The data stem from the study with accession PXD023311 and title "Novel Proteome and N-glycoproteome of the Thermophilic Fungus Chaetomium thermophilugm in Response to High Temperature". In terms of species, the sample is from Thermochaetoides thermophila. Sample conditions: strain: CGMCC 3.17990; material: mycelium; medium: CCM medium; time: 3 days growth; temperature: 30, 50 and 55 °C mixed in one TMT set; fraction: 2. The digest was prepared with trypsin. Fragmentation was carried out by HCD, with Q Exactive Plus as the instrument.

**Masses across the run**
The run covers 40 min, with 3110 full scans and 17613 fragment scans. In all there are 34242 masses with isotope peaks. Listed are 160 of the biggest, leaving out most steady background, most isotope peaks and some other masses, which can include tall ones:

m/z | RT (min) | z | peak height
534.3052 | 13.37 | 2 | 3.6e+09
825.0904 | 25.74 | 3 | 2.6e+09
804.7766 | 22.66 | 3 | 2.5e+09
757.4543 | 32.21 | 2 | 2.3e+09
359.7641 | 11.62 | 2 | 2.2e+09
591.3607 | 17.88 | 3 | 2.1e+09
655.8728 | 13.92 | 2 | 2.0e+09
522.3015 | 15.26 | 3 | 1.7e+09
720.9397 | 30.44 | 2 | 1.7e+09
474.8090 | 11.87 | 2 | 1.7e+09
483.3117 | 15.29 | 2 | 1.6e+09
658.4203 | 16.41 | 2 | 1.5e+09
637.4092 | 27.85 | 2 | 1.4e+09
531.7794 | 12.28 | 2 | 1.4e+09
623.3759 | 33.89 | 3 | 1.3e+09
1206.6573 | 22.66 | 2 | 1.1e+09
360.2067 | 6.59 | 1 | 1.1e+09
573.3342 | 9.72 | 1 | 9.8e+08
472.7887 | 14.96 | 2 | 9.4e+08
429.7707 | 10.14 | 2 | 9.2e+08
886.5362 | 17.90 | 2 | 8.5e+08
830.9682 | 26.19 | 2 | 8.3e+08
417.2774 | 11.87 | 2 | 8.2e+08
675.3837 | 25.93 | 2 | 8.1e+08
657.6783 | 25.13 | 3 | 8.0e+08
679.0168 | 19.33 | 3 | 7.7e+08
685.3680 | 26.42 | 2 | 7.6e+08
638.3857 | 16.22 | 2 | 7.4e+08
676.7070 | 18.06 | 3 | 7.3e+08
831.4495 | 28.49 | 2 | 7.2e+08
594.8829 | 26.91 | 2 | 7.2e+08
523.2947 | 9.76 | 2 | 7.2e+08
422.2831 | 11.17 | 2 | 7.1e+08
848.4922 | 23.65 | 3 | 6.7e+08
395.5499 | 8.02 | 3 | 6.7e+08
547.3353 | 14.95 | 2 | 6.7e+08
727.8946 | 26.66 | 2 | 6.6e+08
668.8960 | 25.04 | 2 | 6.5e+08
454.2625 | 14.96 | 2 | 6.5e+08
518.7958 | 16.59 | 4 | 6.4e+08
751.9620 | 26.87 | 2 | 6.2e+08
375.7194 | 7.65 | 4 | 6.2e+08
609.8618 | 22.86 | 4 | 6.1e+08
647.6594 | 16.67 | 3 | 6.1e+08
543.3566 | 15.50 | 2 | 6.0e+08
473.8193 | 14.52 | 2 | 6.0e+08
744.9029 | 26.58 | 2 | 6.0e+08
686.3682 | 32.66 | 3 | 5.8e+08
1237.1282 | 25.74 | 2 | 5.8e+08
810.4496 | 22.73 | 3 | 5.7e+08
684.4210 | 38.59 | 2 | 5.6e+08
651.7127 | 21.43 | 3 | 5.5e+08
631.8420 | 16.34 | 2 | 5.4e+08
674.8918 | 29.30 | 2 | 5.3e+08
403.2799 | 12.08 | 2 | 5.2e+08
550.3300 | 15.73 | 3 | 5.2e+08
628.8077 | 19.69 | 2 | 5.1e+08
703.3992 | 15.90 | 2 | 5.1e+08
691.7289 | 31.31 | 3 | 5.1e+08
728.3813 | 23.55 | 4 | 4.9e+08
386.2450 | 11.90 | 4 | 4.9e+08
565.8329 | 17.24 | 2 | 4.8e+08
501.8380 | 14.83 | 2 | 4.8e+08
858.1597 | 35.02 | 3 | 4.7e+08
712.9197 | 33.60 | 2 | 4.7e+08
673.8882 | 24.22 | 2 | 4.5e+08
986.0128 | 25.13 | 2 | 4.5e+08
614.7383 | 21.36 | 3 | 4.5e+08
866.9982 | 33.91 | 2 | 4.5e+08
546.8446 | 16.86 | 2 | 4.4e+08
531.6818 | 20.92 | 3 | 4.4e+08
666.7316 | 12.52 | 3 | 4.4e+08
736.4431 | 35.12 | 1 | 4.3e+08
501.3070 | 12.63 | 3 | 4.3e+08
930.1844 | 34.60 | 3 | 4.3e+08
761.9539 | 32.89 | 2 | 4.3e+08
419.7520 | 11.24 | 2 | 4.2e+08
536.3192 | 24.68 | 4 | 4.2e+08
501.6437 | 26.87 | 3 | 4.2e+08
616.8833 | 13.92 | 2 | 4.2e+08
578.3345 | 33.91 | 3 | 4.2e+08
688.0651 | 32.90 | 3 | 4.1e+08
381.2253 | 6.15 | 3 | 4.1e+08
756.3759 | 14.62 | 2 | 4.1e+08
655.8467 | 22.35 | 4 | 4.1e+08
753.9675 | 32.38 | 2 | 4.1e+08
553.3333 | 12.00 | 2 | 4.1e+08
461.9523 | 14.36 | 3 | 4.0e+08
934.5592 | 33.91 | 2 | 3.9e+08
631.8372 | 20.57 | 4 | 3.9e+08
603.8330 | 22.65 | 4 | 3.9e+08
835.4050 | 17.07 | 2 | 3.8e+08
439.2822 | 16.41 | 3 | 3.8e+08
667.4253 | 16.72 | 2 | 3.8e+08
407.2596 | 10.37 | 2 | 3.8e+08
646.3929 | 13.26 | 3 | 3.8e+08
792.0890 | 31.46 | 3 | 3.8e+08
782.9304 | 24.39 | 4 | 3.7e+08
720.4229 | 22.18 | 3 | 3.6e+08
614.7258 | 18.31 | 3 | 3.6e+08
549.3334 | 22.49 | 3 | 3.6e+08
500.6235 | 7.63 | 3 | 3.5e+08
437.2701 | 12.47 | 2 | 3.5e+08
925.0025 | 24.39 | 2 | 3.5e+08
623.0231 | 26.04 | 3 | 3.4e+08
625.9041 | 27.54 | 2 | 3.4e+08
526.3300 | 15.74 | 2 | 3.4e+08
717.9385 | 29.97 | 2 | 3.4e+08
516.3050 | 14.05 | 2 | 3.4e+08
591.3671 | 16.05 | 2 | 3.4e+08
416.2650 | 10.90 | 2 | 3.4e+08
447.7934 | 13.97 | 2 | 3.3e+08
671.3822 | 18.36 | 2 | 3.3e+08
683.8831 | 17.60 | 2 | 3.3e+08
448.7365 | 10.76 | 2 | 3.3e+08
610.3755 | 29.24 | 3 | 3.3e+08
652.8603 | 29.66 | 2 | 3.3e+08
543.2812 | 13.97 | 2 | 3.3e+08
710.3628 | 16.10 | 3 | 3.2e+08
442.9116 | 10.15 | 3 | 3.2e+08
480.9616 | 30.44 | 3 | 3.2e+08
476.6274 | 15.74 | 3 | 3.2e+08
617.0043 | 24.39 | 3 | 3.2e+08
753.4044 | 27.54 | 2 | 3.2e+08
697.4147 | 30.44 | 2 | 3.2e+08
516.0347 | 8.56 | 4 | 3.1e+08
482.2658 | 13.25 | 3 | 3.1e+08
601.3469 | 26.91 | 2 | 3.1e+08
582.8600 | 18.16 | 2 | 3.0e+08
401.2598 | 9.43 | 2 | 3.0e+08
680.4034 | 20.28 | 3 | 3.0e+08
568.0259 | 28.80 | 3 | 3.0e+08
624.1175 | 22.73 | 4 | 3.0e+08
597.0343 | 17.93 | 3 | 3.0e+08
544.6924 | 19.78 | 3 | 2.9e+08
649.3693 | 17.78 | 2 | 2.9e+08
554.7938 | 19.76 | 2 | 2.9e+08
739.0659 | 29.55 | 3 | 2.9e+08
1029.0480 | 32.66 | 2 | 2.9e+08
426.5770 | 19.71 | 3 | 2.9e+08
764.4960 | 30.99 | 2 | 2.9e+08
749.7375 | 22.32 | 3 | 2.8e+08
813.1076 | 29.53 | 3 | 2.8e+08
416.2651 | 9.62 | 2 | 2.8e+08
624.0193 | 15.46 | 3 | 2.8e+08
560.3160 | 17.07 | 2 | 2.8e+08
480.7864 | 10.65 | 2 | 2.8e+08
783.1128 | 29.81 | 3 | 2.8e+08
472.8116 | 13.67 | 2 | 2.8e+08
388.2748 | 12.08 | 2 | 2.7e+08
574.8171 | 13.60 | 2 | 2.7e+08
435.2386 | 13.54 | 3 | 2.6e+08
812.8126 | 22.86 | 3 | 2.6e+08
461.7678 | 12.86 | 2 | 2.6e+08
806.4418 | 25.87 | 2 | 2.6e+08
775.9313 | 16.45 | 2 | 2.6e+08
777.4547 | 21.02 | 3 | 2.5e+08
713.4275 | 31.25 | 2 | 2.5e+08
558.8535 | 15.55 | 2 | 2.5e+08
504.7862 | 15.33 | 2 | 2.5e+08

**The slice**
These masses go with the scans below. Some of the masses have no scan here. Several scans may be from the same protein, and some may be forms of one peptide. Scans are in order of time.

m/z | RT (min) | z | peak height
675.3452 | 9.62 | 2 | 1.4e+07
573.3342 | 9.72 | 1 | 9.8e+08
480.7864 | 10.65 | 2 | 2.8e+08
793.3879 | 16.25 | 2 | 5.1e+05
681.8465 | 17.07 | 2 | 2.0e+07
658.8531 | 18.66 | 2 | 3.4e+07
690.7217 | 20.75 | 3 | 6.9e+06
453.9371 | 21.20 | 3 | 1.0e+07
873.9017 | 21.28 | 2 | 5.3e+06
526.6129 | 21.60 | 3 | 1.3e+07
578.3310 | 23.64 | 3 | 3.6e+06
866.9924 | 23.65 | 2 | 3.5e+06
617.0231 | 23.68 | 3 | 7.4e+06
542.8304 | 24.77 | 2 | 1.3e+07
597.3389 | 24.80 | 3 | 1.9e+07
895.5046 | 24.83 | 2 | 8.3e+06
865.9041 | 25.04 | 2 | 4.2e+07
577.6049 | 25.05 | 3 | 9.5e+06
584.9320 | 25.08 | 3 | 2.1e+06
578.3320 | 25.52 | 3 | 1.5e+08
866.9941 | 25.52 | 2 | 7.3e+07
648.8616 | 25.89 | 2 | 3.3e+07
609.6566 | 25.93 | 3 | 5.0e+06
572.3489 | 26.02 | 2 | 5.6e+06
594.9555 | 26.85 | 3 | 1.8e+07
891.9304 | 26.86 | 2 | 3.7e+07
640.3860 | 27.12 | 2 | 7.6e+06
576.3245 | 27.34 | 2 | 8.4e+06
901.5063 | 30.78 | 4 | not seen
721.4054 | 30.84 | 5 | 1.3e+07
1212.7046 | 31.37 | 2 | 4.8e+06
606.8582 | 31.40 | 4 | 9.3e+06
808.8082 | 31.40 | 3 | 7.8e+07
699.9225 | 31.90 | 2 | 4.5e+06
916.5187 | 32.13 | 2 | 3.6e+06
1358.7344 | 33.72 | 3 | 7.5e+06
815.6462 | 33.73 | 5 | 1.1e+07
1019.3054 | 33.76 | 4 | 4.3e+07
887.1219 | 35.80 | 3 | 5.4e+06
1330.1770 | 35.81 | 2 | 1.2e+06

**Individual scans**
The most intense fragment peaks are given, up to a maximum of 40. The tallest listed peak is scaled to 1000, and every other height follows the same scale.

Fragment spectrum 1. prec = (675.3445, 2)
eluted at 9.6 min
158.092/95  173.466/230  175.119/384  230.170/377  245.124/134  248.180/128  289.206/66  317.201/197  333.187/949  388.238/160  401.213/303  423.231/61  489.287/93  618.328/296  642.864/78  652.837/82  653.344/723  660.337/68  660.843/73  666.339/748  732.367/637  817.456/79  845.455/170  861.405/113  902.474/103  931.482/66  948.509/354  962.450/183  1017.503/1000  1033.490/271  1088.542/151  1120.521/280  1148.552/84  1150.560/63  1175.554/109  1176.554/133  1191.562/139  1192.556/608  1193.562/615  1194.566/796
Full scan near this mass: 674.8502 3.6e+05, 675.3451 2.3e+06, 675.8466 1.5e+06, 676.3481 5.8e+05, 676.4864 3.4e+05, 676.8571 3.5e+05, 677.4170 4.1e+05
Candidate: (+229.16)-SATEGGLGDASR, secure, 99%
Ion assignments: 158.092: y1-NH3; 175.119: y1; 230.170: tag ion; 245.124: y2-NH3; 289.206: a1; 317.201: b1; 333.187: y3; 388.238: b2; 489.287: b3; 618.328: b4; 666.339: prec-H2O^2; 732.367: b6; 817.456: a7; 845.455: b7; 861.405: y9; 902.474: b8; 962.450: y10; 1017.503: b9; 1033.490: y11; 1088.542: b10

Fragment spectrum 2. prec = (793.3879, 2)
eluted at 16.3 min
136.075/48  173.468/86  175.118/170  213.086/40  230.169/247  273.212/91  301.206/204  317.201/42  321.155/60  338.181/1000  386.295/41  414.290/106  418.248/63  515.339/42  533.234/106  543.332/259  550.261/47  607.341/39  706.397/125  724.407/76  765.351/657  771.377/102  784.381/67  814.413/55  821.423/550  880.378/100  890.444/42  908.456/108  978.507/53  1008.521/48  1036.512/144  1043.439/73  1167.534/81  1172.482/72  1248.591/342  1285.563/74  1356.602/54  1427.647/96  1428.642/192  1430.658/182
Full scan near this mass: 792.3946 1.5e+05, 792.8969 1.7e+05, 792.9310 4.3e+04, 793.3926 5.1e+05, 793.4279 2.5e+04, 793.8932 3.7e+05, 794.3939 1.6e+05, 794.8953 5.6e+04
Candidate: (+229.16)-ALEYN(+0.98)SQPDYR, secure, 99%
Ion assignments: 136.075: immonium Y; 175.118: y1; 213.086: internal PD; 230.169: tag ion; 273.212: a1; 301.206: b1; 321.155: y2-NH3; 338.181: y2; 386.295: a2; 414.290: b2; 515.339: a3; 533.234: y4-NH3; 543.332: b3; 550.261: y4; 706.397: b4; 765.351: y6; 784.381: prec-H2O^2; 821.423: b5; 880.378: y7; 890.444: b6-H2O; 908.456: b6; 1008.521: a7; 1036.512: b7; 1043.439: y8; 1172.482: y9; 1248.591: b9; 1285.563: y10

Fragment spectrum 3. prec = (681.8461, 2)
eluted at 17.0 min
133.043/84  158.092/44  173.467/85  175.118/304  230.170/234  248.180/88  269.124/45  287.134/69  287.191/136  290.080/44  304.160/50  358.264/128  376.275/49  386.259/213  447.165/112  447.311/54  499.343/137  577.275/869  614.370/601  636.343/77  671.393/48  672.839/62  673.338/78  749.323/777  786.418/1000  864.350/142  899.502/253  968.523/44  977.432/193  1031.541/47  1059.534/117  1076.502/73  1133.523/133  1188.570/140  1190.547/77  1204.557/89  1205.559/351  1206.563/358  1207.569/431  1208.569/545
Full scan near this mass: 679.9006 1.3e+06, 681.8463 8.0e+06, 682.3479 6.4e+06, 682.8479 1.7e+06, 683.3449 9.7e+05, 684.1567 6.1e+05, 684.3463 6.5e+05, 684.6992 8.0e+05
Candidate: (+229.16)-GVIDGDLC(+57.02)ER, secure, 99%
Ion assignments: 133.043: immonium C(cam); 158.092: y1-NH3; 175.118: y1; 230.170: tag ion; 287.134: y2-NH3; 287.191: b1; 290.080: internal C(+57.02)E; 304.160: y2; 358.264: a2; 386.259: b2; 447.165: y3-NH3; 499.343: b3; 577.275: y4; 614.370: b4; 671.393: b5; 672.839: prec-H2O^2; 673.338: prec-NH3^2; 749.323: y6; 786.418: b6; 864.350: y7; 899.502: b7; 977.432: y8; 1031.541: a8; 1059.534: b8; 1076.502: y9; 1188.570: b9

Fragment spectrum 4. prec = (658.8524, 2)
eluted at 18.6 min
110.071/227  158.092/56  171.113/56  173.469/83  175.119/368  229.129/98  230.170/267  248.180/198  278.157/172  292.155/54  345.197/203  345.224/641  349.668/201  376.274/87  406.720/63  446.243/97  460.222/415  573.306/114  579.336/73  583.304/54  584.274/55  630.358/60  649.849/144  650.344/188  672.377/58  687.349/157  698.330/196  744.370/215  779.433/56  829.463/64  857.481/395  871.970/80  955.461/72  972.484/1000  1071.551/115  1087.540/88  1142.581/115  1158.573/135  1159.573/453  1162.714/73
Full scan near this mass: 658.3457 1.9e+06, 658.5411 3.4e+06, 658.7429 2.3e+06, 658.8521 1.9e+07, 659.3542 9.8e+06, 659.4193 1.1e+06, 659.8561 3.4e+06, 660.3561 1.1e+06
Candidate: (+229.16)-DDLNGLDVAR, secure, 99%
Ion assignments: 158.092: y1-NH3; 171.113: internal GL; 175.119: y1; 229.129: y2-NH3; 230.170: tag ion; 345.197: b1; 345.224: y3; 460.222: b2; 573.306: b3; 630.358: y6; 649.849: prec-H2O^2; 650.344: prec-NH3^2; 687.349: b4; 744.370: b5; 857.481: y8; 955.461: b7-NH3; 972.484: b7; 1071.551: b8; 1142.581: b9

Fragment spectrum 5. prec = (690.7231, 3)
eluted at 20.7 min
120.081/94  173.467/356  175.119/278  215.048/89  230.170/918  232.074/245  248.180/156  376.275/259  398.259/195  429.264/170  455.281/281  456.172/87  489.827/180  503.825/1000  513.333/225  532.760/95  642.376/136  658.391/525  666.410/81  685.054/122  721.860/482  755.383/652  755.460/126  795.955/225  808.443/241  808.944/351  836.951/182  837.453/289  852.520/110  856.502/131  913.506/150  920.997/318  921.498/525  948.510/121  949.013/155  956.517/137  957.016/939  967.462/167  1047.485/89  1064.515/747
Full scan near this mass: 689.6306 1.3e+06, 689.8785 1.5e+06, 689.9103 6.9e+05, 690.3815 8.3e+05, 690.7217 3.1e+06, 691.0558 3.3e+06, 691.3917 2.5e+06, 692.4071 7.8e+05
Candidate: (+229.16)-PAGPPK(+229.16)PPDFQFSAR, secure, 99%
Ion assignments: 120.081: immonium F; 175.119: y1; 230.170: tag ion; 398.259: b2; 455.281: b3; 503.825: b6^2; 532.760: y9^2; 658.391: b9^2; 755.383: y6; 795.955: b11^2; 808.443: y12^2; 808.944: y12^2 iso1; 836.951: y13^2; 837.453: y13^2 iso1; 967.462: y8; 1047.485: y9-NH3; 1064.515: y9

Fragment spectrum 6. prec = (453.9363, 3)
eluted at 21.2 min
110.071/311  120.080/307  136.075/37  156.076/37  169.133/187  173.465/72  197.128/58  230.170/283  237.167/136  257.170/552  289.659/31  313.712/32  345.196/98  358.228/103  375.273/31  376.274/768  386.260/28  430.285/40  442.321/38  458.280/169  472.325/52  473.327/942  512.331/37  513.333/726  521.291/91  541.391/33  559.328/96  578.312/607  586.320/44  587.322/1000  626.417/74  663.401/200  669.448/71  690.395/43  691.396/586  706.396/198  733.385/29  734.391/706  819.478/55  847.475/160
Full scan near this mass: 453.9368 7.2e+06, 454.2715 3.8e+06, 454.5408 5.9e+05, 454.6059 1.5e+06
Candidate: (+229.16)-DLEFIHK(+229.16), probable, 90%
Ion assignments: 110.071: immonium H; 120.080: immonium F; 230.170: tag ion; 257.170: y2^2; 313.712: y3^2; 345.196: b1; 376.274: y1; 430.285: a2; 458.280: b2; 513.333: y2; 559.328: a3; 587.322: b3; 626.417: y3; 706.396: a4; 734.391: b4; 819.478: a5; 847.475: b5

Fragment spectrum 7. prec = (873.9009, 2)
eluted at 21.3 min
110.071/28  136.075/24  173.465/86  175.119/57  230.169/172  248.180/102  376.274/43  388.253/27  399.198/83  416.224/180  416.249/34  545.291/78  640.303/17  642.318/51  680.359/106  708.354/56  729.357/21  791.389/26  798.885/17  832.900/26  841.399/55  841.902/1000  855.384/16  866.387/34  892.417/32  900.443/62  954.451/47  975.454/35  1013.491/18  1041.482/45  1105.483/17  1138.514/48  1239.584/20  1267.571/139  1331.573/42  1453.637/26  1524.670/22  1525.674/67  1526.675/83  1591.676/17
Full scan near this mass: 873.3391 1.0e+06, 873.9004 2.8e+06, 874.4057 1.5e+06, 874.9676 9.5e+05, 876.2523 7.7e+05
Candidate: (+229.16)-WEYM(+15.99)YSPEPGSR, secure, 99%
Ion assignments: 136.075: immonium Y; 175.119: y1; 230.169: tag ion; 388.253: a1; 399.198: y4-NH3; 416.224: y4; 416.249: b1; 545.291: b2; 642.318: y6; 680.359: a3; 708.354: b3; 729.357: y7; 791.389: b4-CH4SO; 841.902: prec-CH4SO^2; 855.384: b4; 892.417: y8; 954.451: b5-CH4SO; 975.454: y9-CH4SO; 1041.482: b6-CH4SO; 1105.483: b6; 1138.514: y10-CH4SO; 1267.571: b8-CH4SO; 1331.573: b8

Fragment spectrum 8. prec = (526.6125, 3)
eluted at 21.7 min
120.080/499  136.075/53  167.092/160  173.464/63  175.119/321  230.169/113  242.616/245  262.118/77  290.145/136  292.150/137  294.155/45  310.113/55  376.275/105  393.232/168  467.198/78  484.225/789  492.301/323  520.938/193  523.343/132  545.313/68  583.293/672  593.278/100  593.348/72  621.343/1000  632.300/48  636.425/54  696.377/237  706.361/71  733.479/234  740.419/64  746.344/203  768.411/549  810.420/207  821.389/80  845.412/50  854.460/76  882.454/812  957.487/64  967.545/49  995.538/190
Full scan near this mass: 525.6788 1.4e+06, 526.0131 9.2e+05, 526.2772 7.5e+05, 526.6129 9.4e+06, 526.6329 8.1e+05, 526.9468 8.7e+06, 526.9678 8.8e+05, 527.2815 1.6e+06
Candidate: (+229.16)-YVEFNLVH(+57.02)DR, probable, 90%
Ion assignments: 120.080: immonium F; 136.075: immonium Y; 175.119: y1; 230.169: tag ion; 242.616: y3^2; 262.118: internal FN; 290.145: y2; 292.150: y4^2; 294.155: internal VH(+57.02); 310.113: internal H(+57.02)D; 393.232: b1; 467.198: y3-NH3; 484.225: y3; 492.301: b2; 520.938: prec-NH3^3; 583.293: y4; 593.348: a3; 621.343: b3; 696.377: y5; 740.419: a4; 768.411: b4; 810.420: y6; 854.460: a5; 882.454: b5; 957.487: y7; 967.545: a6; 995.538: b6

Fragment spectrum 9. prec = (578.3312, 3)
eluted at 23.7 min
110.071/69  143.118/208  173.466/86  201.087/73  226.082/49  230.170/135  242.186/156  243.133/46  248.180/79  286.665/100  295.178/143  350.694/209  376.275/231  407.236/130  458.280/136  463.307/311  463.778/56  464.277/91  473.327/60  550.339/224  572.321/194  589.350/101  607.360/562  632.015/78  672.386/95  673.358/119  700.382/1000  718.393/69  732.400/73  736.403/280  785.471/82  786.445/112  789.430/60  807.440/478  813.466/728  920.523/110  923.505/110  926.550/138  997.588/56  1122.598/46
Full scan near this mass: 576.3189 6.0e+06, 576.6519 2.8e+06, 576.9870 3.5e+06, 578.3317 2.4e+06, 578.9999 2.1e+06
Candidate: (+229.16)-DINQLIAEGSSK(+229.16), secure, 99%
Ion assignments: 201.087: internal AE; 230.170: tag ion; 295.178: y4-H2O^2; 376.275: y1; 458.280: b2; 463.307: y2; 550.339: y3; 572.321: b3; 589.350: y4-H2O; 607.360: y4; 672.386: a4; 700.382: b4; 718.393: y5-H2O; 736.403: y5; 785.471: a5; 789.430: y6-H2O; 807.440: y6; 813.466: b5; 920.523: y7; 926.550: b6; 997.588: b7

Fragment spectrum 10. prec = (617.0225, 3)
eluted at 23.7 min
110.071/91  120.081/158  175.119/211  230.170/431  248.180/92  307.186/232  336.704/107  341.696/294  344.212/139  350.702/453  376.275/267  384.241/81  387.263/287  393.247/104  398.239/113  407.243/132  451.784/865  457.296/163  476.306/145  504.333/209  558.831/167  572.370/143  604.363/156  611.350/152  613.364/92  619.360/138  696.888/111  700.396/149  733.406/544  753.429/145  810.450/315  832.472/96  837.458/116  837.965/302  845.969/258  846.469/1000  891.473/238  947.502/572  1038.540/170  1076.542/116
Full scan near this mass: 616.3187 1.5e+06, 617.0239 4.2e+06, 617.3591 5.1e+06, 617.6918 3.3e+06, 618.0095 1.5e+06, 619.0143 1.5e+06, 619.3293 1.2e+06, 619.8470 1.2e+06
Candidate: no peptide assigned

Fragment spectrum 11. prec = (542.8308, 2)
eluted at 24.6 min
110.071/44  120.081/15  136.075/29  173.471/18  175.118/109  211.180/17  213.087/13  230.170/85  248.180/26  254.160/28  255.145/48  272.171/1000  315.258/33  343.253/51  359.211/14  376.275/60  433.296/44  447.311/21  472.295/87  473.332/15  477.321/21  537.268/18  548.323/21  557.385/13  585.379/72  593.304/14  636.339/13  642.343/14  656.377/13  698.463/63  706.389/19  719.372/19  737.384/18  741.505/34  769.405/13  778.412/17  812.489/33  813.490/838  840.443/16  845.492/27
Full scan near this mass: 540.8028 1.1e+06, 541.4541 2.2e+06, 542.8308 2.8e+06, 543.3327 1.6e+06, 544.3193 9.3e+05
Candidate: (+229.16)-IELLDPR, probable, 95%
Ion assignments: 175.118: y1; 213.087: internal DP; 230.170: tag ion; 254.160: y2-H2O; 255.145: y2-NH3; 272.171: y2; 315.258: a1; 343.253: b1; 472.295: b2; 557.385: a3; 585.379: b3; 698.463: b4; 813.490: b5

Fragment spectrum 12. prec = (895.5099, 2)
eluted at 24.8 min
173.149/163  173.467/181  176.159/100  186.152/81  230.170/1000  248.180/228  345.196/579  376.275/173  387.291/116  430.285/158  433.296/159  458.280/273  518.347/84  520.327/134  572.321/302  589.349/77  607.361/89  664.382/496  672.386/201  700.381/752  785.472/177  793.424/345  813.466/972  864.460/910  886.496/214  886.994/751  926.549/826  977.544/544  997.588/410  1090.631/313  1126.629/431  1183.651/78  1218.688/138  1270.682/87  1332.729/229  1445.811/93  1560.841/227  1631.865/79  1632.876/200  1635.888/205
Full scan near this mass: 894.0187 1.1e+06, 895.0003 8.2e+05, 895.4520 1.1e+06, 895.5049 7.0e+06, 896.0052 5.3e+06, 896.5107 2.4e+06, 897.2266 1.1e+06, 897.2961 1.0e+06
Candidate: unknown

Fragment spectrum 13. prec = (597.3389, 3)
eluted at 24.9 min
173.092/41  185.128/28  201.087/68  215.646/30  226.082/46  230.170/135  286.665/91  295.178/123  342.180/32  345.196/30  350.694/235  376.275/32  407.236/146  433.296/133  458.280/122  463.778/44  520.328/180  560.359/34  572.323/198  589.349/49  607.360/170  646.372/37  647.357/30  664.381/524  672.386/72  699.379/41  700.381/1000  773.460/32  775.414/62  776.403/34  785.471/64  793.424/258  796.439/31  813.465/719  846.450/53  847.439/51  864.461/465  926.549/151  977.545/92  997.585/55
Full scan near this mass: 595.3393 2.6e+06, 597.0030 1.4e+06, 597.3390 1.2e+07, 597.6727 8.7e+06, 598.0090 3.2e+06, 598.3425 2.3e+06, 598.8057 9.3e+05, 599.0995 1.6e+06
Candidate: no peptide assigned

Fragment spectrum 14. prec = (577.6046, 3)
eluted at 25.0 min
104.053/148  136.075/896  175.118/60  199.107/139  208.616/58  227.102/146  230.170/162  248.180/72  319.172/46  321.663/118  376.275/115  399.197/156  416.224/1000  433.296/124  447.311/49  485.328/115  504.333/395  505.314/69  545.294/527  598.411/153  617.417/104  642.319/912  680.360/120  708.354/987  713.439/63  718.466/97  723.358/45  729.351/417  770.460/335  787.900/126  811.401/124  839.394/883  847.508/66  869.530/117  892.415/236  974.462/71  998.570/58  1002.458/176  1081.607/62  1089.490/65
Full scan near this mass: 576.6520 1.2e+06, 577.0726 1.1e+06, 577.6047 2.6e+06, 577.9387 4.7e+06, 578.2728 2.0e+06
Compared with scan 7, this peptide measures about 16.00 Da lighter. The peaks in common include that scan's b2, b3, y1, y4, y6, y7 and y8. Shifted by that mass: scan 7's b4 to 839.394, b6 to 1089.490.
Candidate: (+229.16)-WEYMYSPEPGSR, secure, 99%
Ion assignments: 104.053: immonium M; 136.075: immonium Y; 175.118: y1; 199.107: internal PE-CO; 208.616: y4^2; 227.102: internal PE; 230.170: tag ion; 319.172: y3; 321.663: y6^2; 399.197: y4-NH3; 416.224: y4; 545.294: b2; 642.319: y6; 680.360: a3; 708.354: b3; 729.351: y7; 811.401: a4; 839.394: b4; 892.415: y8; 974.462: a5; 1002.458: b5; 1089.490: b6

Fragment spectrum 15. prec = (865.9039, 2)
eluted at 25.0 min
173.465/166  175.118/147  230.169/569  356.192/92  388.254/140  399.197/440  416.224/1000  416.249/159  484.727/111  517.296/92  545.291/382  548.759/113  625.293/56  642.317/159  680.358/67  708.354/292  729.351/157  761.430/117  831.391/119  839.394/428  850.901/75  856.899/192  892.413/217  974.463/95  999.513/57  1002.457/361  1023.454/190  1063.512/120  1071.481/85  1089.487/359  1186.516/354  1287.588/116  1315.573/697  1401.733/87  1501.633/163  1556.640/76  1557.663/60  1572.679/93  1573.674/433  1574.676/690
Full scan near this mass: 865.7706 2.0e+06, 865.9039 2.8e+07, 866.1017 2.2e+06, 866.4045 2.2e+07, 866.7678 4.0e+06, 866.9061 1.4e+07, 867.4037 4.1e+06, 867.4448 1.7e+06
Same neutral mass as scan 14, at another charge and at about the same time. Shared peaks include scan 14's b4, b5, b6, y1, y4, y6, y7 and y8.
Candidate: (+229.16)-WEYMYSPEPGSR, secure, 99%
Ion assignments: 175.118: y1; 230.169: tag ion; 388.254: a1; 399.197: y4-NH3; 416.224: y4; 416.249: b1; 517.296: a2; 545.291: b2; 625.293: y6-NH3; 642.317: y6; 680.358: a3; 708.354: b3; 729.351: y7; 839.394: b4; 856.899: prec-H2O^2; 892.413: y8; 974.463: a5; 1002.457: b5; 1023.454: y9; 1071.481: b6-H2O; 1089.487: b6; 1186.516: y10; 1287.588: a8; 1315.573: b8

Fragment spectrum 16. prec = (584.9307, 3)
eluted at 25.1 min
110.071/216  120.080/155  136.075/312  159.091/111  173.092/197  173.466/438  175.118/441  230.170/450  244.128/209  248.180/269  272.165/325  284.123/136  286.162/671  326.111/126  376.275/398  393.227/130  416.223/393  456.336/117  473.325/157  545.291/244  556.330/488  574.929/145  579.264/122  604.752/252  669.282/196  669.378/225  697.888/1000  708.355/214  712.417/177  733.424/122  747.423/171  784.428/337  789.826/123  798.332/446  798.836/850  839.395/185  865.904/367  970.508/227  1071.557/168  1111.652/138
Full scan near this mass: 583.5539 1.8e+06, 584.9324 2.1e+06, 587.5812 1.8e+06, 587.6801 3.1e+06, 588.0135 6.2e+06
Compared with scan 15, this peptide measures about 21.98 Da heavier. Recurring here: scan 15's b2, b3, b4, y1 and y4.
Candidate: (+229.16)-WEYMYSPEPGSR plus a sodium ion in place of a proton (+21.982 Da), site not determined, probable, 90%
Ion assignments: 136.075: immonium Y; 159.091: immonium W; 175.118: y1; 230.170: tag ion; 284.123: y5^2; 416.223: y4; 545.291: b2; 579.264: prec-NH3^3; 604.752: y10^2; 669.282: y11^2; 708.355: b3; 839.395: b4

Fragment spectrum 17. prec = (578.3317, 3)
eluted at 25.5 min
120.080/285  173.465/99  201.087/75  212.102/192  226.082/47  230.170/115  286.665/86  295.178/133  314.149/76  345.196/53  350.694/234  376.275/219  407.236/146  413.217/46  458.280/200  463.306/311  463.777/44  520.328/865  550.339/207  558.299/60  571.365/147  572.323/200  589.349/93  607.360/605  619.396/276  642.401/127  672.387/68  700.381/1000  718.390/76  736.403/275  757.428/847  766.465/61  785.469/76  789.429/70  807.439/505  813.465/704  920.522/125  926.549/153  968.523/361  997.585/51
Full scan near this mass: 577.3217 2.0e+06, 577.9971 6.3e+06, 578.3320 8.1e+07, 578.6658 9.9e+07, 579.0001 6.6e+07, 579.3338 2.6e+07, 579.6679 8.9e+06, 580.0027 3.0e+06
The same precursor as scan 9, but 2 min later. The peaks in common include that scan's b7, y1, y2, y3, y4, y5, y6 and y7.
Candidate: (+229.16)-DINQLIAEGSSK(+229.16), secure, 99%
Ion assignments: 201.087: internal AE; 230.170: tag ion; 295.178: y4-H2O^2; 345.196: b1; 376.275: y1; 458.280: b2; 463.306: y2; 550.339: y3; 572.323: b3; 589.349: y4-H2O; 607.360: y4; 672.387: a4; 700.381: b4; 718.390: y5-H2O; 736.403: y5; 785.469: a5; 789.429: y6-H2O; 807.439: y6; 813.465: b5; 920.522: y7; 926.549: b6; 997.585: b7

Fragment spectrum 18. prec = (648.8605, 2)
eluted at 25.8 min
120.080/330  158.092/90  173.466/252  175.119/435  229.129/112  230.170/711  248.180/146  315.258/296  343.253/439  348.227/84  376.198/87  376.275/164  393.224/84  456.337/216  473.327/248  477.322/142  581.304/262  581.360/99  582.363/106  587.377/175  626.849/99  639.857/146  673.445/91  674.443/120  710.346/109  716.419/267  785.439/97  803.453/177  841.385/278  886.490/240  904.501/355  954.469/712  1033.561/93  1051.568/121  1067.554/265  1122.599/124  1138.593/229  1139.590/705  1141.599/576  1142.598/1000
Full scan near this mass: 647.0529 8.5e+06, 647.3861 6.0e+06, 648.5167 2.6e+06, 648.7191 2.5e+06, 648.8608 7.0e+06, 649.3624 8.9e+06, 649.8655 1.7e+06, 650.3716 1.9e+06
Candidate: (+229.16)-ILMESTFAR, secure, 99%
Ion assignments: 120.080: immonium F; 158.092: y1-NH3; 175.119: y1; 229.129: y2-NH3; 230.170: tag ion; 315.258: a1; 343.253: b1; 376.198: y3-NH3; 393.224: y3; 456.337: b2; 581.304: y5; 587.377: b3; 639.857: prec-H2O^2; 710.346: y6; 716.419: b4; 785.439: b5-H2O; 803.453: b5; 841.385: y7; 886.490: b6-H2O; 904.501: b6; 954.469: y8; 1033.561: b7-H2O; 1051.568: b7; 1122.599: b8

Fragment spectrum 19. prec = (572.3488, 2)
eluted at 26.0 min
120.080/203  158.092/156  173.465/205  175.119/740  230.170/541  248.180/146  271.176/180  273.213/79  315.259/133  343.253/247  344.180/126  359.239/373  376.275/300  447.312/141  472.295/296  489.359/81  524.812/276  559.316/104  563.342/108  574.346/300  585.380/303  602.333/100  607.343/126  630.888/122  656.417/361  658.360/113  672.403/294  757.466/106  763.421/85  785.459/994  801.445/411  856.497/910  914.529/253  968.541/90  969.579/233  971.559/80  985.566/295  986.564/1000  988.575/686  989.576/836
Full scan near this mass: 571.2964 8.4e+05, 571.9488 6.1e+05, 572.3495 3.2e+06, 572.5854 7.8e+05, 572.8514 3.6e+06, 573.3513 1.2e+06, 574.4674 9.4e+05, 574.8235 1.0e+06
Candidate: (+229.16)-LELAEALR, secure, 99%
Ion assignments: 158.092: y1-NH3; 175.119: y1; 230.170: tag ion; 271.176: y2-NH3; 315.259: a1; 343.253: b1; 359.239: y3; 472.295: b2; 559.316: y5; 563.342: prec-H2O^2; 585.380: b3; 656.417: b4; 672.403: y6; 757.466: a5; 785.459: b5; 801.445: y7; 856.497: b6; 969.579: b7

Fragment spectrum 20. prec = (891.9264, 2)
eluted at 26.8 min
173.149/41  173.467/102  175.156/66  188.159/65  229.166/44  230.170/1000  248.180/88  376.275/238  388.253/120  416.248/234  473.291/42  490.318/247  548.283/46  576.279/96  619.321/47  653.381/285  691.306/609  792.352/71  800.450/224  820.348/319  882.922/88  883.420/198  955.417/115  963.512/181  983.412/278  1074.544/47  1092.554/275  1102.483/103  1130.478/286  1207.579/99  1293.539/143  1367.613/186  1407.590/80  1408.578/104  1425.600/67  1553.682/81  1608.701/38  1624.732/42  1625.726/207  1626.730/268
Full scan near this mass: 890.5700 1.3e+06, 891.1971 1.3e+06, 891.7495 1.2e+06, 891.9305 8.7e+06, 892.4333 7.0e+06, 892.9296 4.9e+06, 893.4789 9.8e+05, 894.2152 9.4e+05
Candidate: (+229.16)-WC(+57.02)DEYFYNK(+229.16), secure, 99%
Ion assignments: 230.170: tag ion; 376.275: y1; 388.253: a1; 416.248: b1; 473.291: y2-NH3; 490.318: y2; 548.283: a2; 576.279: b2; 653.381: y3; 691.306: b3; 792.352: a4; 800.450: y4; 820.348: b4; 882.922: prec-H2O^2; 883.420: prec-NH3^2; 955.417: a5; 963.512: y5; 983.412: b5; 1074.544: y6-H2O; 1092.554: y6; 1102.483: a6; 1130.478: b6; 1207.579: y7; 1293.539: b7; 1367.613: y8; 1407.590: b8

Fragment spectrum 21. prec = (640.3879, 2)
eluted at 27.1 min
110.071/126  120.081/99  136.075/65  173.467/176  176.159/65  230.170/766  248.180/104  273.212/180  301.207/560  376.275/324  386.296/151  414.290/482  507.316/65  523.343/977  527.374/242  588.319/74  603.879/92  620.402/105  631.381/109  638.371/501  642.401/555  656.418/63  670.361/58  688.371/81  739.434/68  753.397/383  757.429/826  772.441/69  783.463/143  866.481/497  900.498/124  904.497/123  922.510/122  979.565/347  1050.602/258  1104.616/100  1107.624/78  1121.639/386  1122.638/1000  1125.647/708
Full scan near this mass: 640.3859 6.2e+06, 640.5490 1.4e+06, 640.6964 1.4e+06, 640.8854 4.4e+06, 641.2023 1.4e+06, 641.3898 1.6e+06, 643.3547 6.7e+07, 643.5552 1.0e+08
Candidate: (+229.16)-AILDDFK(+229.16), secure, 99%
Ion assignments: 120.081: immonium F; 230.170: tag ion; 273.212: a1; 301.207: b1; 376.275: y1; 386.296: a2; 414.290: b2; 523.343: y2; 527.374: b3; 631.381: prec-H2O^2; 638.371: y3; 642.401: b4; 753.397: y4; 757.429: b5; 866.481: y5; 904.497: b6; 979.565: y6

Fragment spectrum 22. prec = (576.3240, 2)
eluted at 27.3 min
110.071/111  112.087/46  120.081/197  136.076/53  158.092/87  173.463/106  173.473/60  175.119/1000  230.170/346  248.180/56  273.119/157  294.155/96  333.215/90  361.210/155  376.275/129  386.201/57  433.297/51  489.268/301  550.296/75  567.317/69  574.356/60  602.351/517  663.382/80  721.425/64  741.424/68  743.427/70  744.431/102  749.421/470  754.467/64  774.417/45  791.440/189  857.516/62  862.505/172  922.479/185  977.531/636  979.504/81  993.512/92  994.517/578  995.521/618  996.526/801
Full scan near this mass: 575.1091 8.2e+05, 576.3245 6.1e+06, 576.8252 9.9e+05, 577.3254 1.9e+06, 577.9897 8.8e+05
Candidate: (+229.16)-MQLFLDR, secure, 99%
Ion assignments: 112.087: immonium R-NH3; 120.081: immonium F; 158.092: y1-NH3; 175.119: y1; 230.170: tag ion; 273.119: y2-NH3; 333.215: a1; 361.210: b1; 386.201: y3-NH3; 489.268: b2; 550.296: y4; 567.317: prec-H2O^2; 574.356: a3; 602.351: b3; 663.382: y5; 721.425: a4; 749.421: b4; 774.417: y6-NH3; 791.440: y6; 862.505: b5; 977.531: b6

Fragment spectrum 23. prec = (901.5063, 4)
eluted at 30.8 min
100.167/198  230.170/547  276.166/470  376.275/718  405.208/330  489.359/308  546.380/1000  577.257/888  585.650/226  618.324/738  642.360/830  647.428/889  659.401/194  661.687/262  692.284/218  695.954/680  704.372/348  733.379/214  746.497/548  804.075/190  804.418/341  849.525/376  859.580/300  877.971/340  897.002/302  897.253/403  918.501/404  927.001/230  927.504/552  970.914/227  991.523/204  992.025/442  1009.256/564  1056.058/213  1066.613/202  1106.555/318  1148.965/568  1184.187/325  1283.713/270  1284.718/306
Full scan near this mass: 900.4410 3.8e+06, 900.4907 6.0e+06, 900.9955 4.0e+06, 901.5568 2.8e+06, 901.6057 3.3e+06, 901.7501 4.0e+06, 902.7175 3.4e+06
Candidate: (+229.16)-FK(+229.16)DALK(+229.16)PVFNQLYDSVK(+229.16)N(+0.98)GDETR via the M+1 peak, probable, 90%
Ion assignments: 230.170: tag ion; 276.166: y2; 405.208: y3; 577.257: y5; 618.324: y9^2; 659.401: b11^3; 692.284: y6; 695.954: b6^2; 849.525: b3; 897.002: prec-NH3^4; 897.253: prec-NH3^4 iso1; 918.501: y20^3; 970.914: b17^3; 1009.256: b18^3; 1066.613: b20^3; 1106.555: y17^2; 1184.187: b14^2

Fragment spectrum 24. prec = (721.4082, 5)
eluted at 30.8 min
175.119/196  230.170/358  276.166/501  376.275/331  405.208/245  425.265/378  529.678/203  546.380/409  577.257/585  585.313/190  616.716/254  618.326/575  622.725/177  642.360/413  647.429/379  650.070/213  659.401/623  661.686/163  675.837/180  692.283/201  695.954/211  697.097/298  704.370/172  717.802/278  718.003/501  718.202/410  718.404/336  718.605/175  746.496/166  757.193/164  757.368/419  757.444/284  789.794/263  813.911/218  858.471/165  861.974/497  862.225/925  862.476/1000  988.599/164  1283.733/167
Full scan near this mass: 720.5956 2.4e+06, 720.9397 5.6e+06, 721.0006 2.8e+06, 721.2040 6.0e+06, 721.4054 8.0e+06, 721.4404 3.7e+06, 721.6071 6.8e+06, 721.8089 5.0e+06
Candidate: (+229.16)-FK(+229.16)DALK(+229.16)PVFNQLYDSVK(+229.16)N(+0.98)GDETR via the M+1 peak, probable, 90%
Ion assignments: 175.119: y1; 230.170: tag ion; 276.166: y2; 405.208: y3; 425.265: b3^2; 529.678: b8^3; 577.257: y5; 616.716: b10^3; 618.326: y9^2; 659.401: b11^3; 675.837: y10^2; 692.283: y6; 695.954: b6^2; 697.097: b12^3; 717.802: prec-NH3^5; 718.003: prec-NH3^5 iso1; 718.202: prec-NH3^5 iso2; 718.404: prec-NH3^5 iso3; 757.368: y11^2; 789.794: b14^3; 813.911: y12^2; 988.599: b11^2

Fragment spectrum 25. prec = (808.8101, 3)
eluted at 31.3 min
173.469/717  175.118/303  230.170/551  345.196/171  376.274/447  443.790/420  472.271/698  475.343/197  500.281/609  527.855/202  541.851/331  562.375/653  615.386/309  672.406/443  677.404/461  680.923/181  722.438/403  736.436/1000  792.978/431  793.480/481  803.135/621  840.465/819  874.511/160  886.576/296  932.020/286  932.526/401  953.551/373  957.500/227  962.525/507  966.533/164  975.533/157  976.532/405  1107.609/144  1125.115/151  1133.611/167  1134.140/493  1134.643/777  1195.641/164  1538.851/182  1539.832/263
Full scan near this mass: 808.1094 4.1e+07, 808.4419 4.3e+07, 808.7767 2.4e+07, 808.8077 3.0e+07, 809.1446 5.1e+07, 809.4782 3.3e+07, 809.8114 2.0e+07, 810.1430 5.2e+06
Candidate: (+229.16)-DALK(+229.16)PVFNQLYDSVK(+229.16), secure, 99%
Ion assignments: 230.170: tag ion; 345.196: b1; 376.274: y1; 443.790: b4^2; 475.343: y2; 541.851: b6^2; 562.375: y3; 615.386: b7^2; 672.406: b8^2; 677.404: y4; 736.436: b9^2; 792.978: b10^2; 793.480: b10^2 iso1; 803.135: prec-NH3^3; 840.465: y5; 874.511: b11^2; 886.576: b4; 932.020: b12^2; 932.526: b12^2 iso1; 953.551: y6; 966.533: b13-H2O^2; 975.533: b13^2; 1195.641: y8; 1538.851: y11

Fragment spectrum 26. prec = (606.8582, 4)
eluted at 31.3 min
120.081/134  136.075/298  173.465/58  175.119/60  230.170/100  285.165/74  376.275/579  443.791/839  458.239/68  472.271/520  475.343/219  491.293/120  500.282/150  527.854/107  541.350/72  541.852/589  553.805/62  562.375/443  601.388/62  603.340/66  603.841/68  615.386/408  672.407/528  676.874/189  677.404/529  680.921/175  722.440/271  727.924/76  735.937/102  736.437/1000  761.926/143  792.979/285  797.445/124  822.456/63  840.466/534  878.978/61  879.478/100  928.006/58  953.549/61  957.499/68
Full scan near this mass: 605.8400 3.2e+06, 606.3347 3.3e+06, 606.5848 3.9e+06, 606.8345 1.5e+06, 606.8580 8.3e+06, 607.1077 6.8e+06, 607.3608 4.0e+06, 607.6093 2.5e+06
The same neutral mass as scan 25, in a different charge state and at about the same time. The peaks in common include scan 25's b9^2, b10^2, y1, y2, y3, y4, y5 and y6.
Candidate: (+229.16)-DALK(+229.16)PVFNQLYDSVK(+229.16), secure, 99%
Ion assignments: 120.081: immonium F; 136.075: immonium Y; 230.170: tag ion; 376.275: y1; 443.791: b4^2; 458.239: internal PVFN; 475.343: y2; 541.852: b6^2; 562.375: y3; 615.386: b7^2; 672.407: b8^2; 677.404: y4; 727.924: b9-NH3^2; 736.437: b9^2; 792.979: b10^2; 822.456: y5-H2O; 840.466: y5; 953.549: y6

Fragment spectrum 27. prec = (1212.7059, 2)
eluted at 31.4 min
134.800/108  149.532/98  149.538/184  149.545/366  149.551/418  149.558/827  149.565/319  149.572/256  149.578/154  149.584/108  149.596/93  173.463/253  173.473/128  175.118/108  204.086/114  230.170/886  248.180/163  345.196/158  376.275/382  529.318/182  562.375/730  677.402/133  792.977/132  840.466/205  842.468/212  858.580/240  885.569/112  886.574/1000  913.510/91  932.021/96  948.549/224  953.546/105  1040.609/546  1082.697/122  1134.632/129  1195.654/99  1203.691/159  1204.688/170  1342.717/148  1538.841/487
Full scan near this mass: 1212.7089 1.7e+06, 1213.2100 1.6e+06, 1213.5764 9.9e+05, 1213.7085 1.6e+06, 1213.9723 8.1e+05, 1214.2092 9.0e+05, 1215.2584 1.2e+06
Same neutral mass as scan 26, in a different charge state and at about the same time. The peaks in common include scan 26's b10^2, y1, y3, y4, y5 and y6.
Candidate: (+229.16)-DALK(+229.16)PVFNQLYDSVK(+229.16), secure, 99%
Ion assignments: 230.170: tag ion; 345.196: b1; 376.275: y1; 529.318: b3; 562.375: y3; 677.402: y4; 792.977: b10^2; 840.466: y5; 858.580: a4; 886.574: b4; 932.021: b12^2; 948.549: y12^2; 953.546: y6; 1040.609: y14^2; 1082.697: b6; 1195.654: y8; 1203.691: prec-H2O^2; 1342.717: y9; 1538.841: y11

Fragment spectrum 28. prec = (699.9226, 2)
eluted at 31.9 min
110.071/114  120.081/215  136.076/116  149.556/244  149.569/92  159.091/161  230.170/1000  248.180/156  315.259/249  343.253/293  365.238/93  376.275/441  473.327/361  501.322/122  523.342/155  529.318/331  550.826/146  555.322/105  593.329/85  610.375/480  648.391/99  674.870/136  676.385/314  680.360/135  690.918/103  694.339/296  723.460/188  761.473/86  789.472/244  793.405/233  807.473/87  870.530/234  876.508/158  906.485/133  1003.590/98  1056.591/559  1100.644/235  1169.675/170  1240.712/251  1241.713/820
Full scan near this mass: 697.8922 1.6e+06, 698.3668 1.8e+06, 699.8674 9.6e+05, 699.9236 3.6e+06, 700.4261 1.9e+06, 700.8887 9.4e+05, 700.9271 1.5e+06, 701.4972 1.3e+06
Candidate: (+229.16)-IGEFISFK(+229.16), secure, 99%
Ion assignments: 120.081: immonium F; 230.170: tag ion; 315.259: a1; 343.253: b1; 376.275: y1; 501.322: a3; 523.342: y2; 529.318: b3; 610.375: y3; 648.391: a4; 676.385: b4; 690.918: prec-H2O^2; 723.460: y4; 761.473: a5; 789.472: b5; 870.530: y5; 876.508: b6; 1056.591: y7

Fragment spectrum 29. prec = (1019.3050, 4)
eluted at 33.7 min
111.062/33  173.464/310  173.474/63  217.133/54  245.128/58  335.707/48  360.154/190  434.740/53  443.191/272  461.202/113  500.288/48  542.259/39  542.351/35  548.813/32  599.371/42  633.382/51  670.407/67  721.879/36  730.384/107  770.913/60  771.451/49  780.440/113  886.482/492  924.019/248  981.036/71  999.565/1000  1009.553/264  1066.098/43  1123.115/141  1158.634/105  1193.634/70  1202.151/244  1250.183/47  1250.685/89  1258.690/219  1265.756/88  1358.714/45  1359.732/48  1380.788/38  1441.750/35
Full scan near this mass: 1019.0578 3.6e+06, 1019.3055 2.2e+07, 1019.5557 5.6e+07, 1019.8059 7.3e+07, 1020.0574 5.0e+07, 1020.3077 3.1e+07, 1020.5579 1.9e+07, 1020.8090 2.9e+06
Candidate: (+229.16)-LAQGATDLPFDTVISANIGNPQQLDQK(+229.16)PITFFR, secure, 99%
Ion assignments: 217.133: internal PF-CO; 245.128: internal PF; 360.154: internal PFD; 461.202: internal PFDT; 542.351: b3; 599.371: b4; 633.382: y8^2; 670.407: b5; 771.451: b6; 780.440: y6; 886.482: b7; 924.019: y13^2; 981.036: y14^2; 999.565: b8; 1009.553: y15^2; 1066.098: y16^2; 1123.115: y17^2; 1158.634: y18^2; 1193.634: y19-NH3^2; 1202.151: y19^2; 1250.183: y20-NH3^2; 1250.685: y20-NH3^2 iso1; 1258.690: y20^2; 1265.756: y8; 1358.714: b11; 1380.788: y9; 1441.750: b12-H2O

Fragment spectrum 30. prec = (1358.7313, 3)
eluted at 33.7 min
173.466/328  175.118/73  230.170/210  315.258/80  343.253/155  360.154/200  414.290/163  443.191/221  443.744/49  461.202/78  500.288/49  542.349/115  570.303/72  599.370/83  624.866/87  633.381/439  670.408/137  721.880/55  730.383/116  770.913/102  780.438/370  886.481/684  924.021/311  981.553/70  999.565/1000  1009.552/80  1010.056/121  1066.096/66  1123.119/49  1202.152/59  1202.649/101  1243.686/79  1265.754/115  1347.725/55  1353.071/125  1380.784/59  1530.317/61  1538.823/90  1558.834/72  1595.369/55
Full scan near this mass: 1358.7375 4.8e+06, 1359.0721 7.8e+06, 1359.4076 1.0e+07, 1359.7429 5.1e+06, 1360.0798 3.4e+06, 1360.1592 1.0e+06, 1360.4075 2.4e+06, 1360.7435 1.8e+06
The same neutral mass as scan 29, in a different charge state and at about the same time. Shared peaks include that scan's y8, y8^2, y9, y13^2, y15^2, y16^2, y17^2 and y19^2.
Candidate: (+229.16)-LAQGATDLPFDTVISANIGNPQQLDQK(+229.16)PITFFR, secure, 99%
Ion assignments: 175.118: y1; 230.170: tag ion; 315.258: a1; 343.253: b1; 360.154: internal PFD; 414.290: b2; 461.202: internal PFDT; 542.349: b3; 570.303: y4; 599.370: b4; 624.866: y8-NH3^2; 633.381: y8^2; 670.408: b5; 780.438: y6; 886.481: b7; 924.021: y13^2; 981.553: b8-H2O; 999.565: b8; 1009.552: y15^2; 1010.056: y15^2 iso1; 1066.096: y16^2; 1123.119: y17^2; 1202.152: y19^2; 1202.649: y19^2 iso1; 1243.686: b10; 1265.754: y8; 1353.071: prec-NH3^3; 1380.784: y9; 1558.834: b13

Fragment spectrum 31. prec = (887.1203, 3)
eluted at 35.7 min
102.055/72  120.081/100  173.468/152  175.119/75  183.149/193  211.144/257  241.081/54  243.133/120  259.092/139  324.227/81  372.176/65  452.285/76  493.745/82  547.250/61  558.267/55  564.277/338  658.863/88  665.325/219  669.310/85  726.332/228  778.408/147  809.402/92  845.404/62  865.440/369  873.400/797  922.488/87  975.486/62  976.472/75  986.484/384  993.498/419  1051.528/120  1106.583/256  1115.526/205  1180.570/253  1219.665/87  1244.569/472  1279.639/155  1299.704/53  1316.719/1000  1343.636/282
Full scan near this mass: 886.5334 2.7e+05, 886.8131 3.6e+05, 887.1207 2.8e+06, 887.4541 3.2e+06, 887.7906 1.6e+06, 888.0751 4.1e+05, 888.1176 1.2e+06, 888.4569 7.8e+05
Candidate: (+229.16)-M(+15.99)YEGFLEEVPLLQSLTPYER, secure, 99%
Ion assignments: 102.055: immonium E; 120.081: immonium F; 175.119: y1; 183.149: internal PL-CO; 211.144: internal PL; 241.081: internal EE-H2O; 243.133: internal LE; 259.092: internal EE; 324.227: internal PLL; 372.176: internal LEE; 452.285: internal PLLQ; 547.250: y4-NH3; 564.277: y4; 658.863: y11^2; 665.325: y5; 669.310: b3; 726.332: b4; 778.408: y6; 809.402: b5-CH4SO; 845.404: a5; 865.440: y7; 873.400: b5; 922.488: b6-CH4SO; 975.486: y8-H2O; 976.472: y8-NH3; 986.484: b6; 993.498: y8; 1051.528: b7-CH4SO; 1106.583: y9; 1115.526: b7; 1180.570: b8-CH4SO; 1219.665: y10; 1244.569: b8; 1279.639: b9-CH4SO; 1316.719: y11; 1343.636: b9

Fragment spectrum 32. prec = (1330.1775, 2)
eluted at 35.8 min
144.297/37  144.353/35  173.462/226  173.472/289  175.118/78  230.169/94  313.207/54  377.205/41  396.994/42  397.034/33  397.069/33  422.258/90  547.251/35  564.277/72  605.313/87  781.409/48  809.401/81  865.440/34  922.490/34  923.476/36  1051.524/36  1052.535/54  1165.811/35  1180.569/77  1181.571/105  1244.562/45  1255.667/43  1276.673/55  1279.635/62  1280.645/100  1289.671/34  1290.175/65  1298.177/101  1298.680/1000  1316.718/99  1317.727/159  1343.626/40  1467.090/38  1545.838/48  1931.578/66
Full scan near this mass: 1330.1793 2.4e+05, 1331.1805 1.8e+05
Same neutral mass as scan 31, in a different charge state and at about the same time. Shared peaks include scan 31's b8, b9, y1, y4, y7 and y11.
Candidate: (+229.16)-M(+15.99)YEGFLEEVPLLQSLTPYER, probable, 90%
Ion assignments: 175.118: y1; 230.169: tag ion; 377.205: b1; 547.251: y4-NH3; 564.277: y4; 605.313: b3-CH4SO; 809.401: b5-CH4SO; 865.440: y7; 922.490: b6-CH4SO; 1051.524: b7-CH4SO; 1180.569: b8-CH4SO; 1181.571: b8-CH4SO iso1; 1244.562: b8; 1279.635: b9-CH4SO; 1298.177: prec-CH4SO^2; 1316.718: y11; 1317.727: y11 iso1; 1343.626: b9

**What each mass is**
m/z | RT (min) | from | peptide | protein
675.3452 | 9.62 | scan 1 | (+229.16)-SATEGGLGDASR | NUP120
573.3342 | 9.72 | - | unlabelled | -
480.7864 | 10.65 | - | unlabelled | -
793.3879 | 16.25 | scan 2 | (+229.16)-ALEYN(+0.98)SQPDYR | Ketol-acid reductoisomerase, mitochondrial (G0SDG3)
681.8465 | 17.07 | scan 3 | (+229.16)-GVIDGDLC(+57.02)ER | Pre-mRNA-splicing factor RSE1 (G0S5A2)
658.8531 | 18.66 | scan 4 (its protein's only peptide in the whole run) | (+229.16)-DDLNGLDVAR | Homoserine dehydrogenase (G0S8X8) (rests on one peptide)
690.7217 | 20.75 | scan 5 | (+229.16)-PAGPPK(+229.16)PPDFQFSAR | Putative pre-mRNA splicing factor (G0S0X2)
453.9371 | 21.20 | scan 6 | (+229.16)-DLEFIHK(+229.16) | Pre-mRNA-splicing factor RSE1 (G0S5A2)
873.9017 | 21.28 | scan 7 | (+229.16)-WEYM(+15.99)YSPEPGSR | coproporphyrinogen oxidase (G0RY10)
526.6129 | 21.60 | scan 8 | (+229.16)-YVEFNLVH(+57.02)DR | coproporphyrinogen oxidase (G0RY10)
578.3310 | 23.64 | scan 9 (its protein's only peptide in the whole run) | (+229.16)-DINQLIAEGSSK(+229.16) | 60S acidic ribosomal protein P2-like protein (G0S079) (rests on one peptide)
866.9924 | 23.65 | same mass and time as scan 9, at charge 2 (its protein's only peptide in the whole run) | (+229.16)-DINQLIAEGSSK(+229.16) | 60S acidic ribosomal protein P2-like protein (G0S079) (rests on one peptide)
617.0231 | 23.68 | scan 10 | unlabelled | -
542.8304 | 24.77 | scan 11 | (+229.16)-IELLDPR | Putative pre-mRNA splicing factor (G0S0X2)
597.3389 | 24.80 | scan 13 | unlabelled | -
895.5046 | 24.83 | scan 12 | unlabelled | -
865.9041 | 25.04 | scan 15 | (+229.16)-WEYMYSPEPGSR | coproporphyrinogen oxidase (G0RY10)
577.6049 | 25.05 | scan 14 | (+229.16)-WEYMYSPEPGSR | coproporphyrinogen oxidase (G0RY10)
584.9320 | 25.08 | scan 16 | (+229.16)-WEYMYSPEPGSR with a sodium ion in place of a proton (+21.982 Da); the site is not settled | coproporphyrinogen oxidase (G0RY10)
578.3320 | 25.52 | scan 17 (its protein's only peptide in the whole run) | (+229.16)-DINQLIAEGSSK(+229.16) | 60S acidic ribosomal protein P2-like protein (G0S079) (rests on one peptide)
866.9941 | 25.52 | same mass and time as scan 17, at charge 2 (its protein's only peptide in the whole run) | (+229.16)-DINQLIAEGSSK(+229.16) | 60S acidic ribosomal protein P2-like protein (G0S079) (rests on one peptide)
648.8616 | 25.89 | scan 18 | (+229.16)-ILMESTFAR | cAMP-dependent protein kinase regulatory subunit (G0SDM9)
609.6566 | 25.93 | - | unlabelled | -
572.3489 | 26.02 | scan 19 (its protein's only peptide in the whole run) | (+229.16)-LELAEALR | Autophagy-related protein 16 domain-containing protein (G0S6M6) (rests on one peptide)
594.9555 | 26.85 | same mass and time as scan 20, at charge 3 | (+229.16)-WC(+57.02)DEYFYNK(+229.16) | coproporphyrinogen oxidase (G0RY10)
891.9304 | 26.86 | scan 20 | (+229.16)-WC(+57.02)DEYFYNK(+229.16) | coproporphyrinogen oxidase (G0RY10)
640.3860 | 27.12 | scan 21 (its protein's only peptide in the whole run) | (+229.16)-AILDDFK(+229.16) | SWR1-complex protein 3 domain-containing protein (G0S2Q0) (rests on one peptide)
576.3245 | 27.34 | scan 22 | (+229.16)-MQLFLDR | NUP120
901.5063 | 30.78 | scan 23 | (+229.16)-FK(+229.16)DALK(+229.16)PVFNQLYDSVK(+229.16)N(+0.98)GDETR via the M+1 peak | Ketol-acid reductoisomerase, mitochondrial (G0SDG3)
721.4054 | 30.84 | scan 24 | (+229.16)-FK(+229.16)DALK(+229.16)PVFNQLYDSVK(+229.16)N(+0.98)GDETR via the M+1 peak | Ketol-acid reductoisomerase, mitochondrial (G0SDG3)
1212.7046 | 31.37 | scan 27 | (+229.16)-DALK(+229.16)PVFNQLYDSVK(+229.16) | Ketol-acid reductoisomerase, mitochondrial (G0SDG3)
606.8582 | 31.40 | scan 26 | (+229.16)-DALK(+229.16)PVFNQLYDSVK(+229.16) | Ketol-acid reductoisomerase, mitochondrial (G0SDG3)
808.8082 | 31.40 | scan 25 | (+229.16)-DALK(+229.16)PVFNQLYDSVK(+229.16) | Ketol-acid reductoisomerase, mitochondrial (G0SDG3)
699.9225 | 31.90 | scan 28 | (+229.16)-IGEFISFK(+229.16) | Glutamate pyruvate transaminase (G0S8Z8)
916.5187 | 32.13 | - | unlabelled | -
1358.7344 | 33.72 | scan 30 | (+229.16)-LAQGATDLPFDTVISANIGNPQQLDQK(+229.16)PITFFR | Glutamate pyruvate transaminase (G0S8Z8)
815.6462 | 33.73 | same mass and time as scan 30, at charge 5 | (+229.16)-LAQGATDLPFDTVISANIGNPQQLDQK(+229.16)PITFFR | Glutamate pyruvate transaminase (G0S8Z8)
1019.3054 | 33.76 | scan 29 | (+229.16)-LAQGATDLPFDTVISANIGNPQQLDQK(+229.16)PITFFR | Glutamate pyruvate transaminase (G0S8Z8)
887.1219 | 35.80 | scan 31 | (+229.16)-M(+15.99)YEGFLEEVPLLQSLTPYER | cAMP-dependent protein kinase regulatory subunit (G0SDM9)
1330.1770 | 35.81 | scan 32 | (+229.16)-M(+15.99)YEGFLEEVPLLQSLTPYER | cAMP-dependent protein kinase regulatory subunit (G0SDM9)

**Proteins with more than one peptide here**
- Scans 1 and 22: 2 peptides of Nucleoporin NUP120 (NUP120, G0S0E7, Chaetomium thermophilum). These scans cover residues 163-174 and 636-642 of its 1262 residues.
- Scans 2, 23, 24, 25, 26 and 27: 3 peptides of Ketol-acid reductoisomerase, mitochondrial (CTHT_0051680, G0SDG3, Chaetomium thermophilum). These scans cover residues 340-362 and 364-374 of its 405 residues.
- Scans 3 and 6: 2 peptides of Pre-mRNA-splicing factor RSE1 (CTHT_0024090, G0S5A2, Chaetomium thermophilum). These scans cover residues 932-938 and 1168-1177 of its 1213 residues.
- Scans 5 and 11: 2 peptides of Putative pre-mRNA splicing factor (CTHT_0011550, G0S0X2, Chaetomium thermophilum). These scans cover residues 113-127 and 437-443 of its 534 residues.
- Scans 7, 8, 14, 15, 16 and 20: 3 peptides of coproporphyrinogen oxidase (CTHT_0005000, G0RY10, Chaetomium thermophilum). These scans cover residues 200-208, 276-285 and 311-322 of its 337 residues.
- Scans 18, 31 and 32: 2 peptides of cAMP-dependent protein kinase regulatory subunit (CTHT_0052350, G0SDM9, Chaetomium thermophilum). These scans cover residues 243-251 and 254-273 of its 392 residues.
- Scans 28, 29 and 30: 2 peptides of Glutamate pyruvate transaminase (CTHT_0044020, G0S8Z8, Chaetomium thermophilum). These scans cover residues 42-74 and 274-281 of its 488 residues.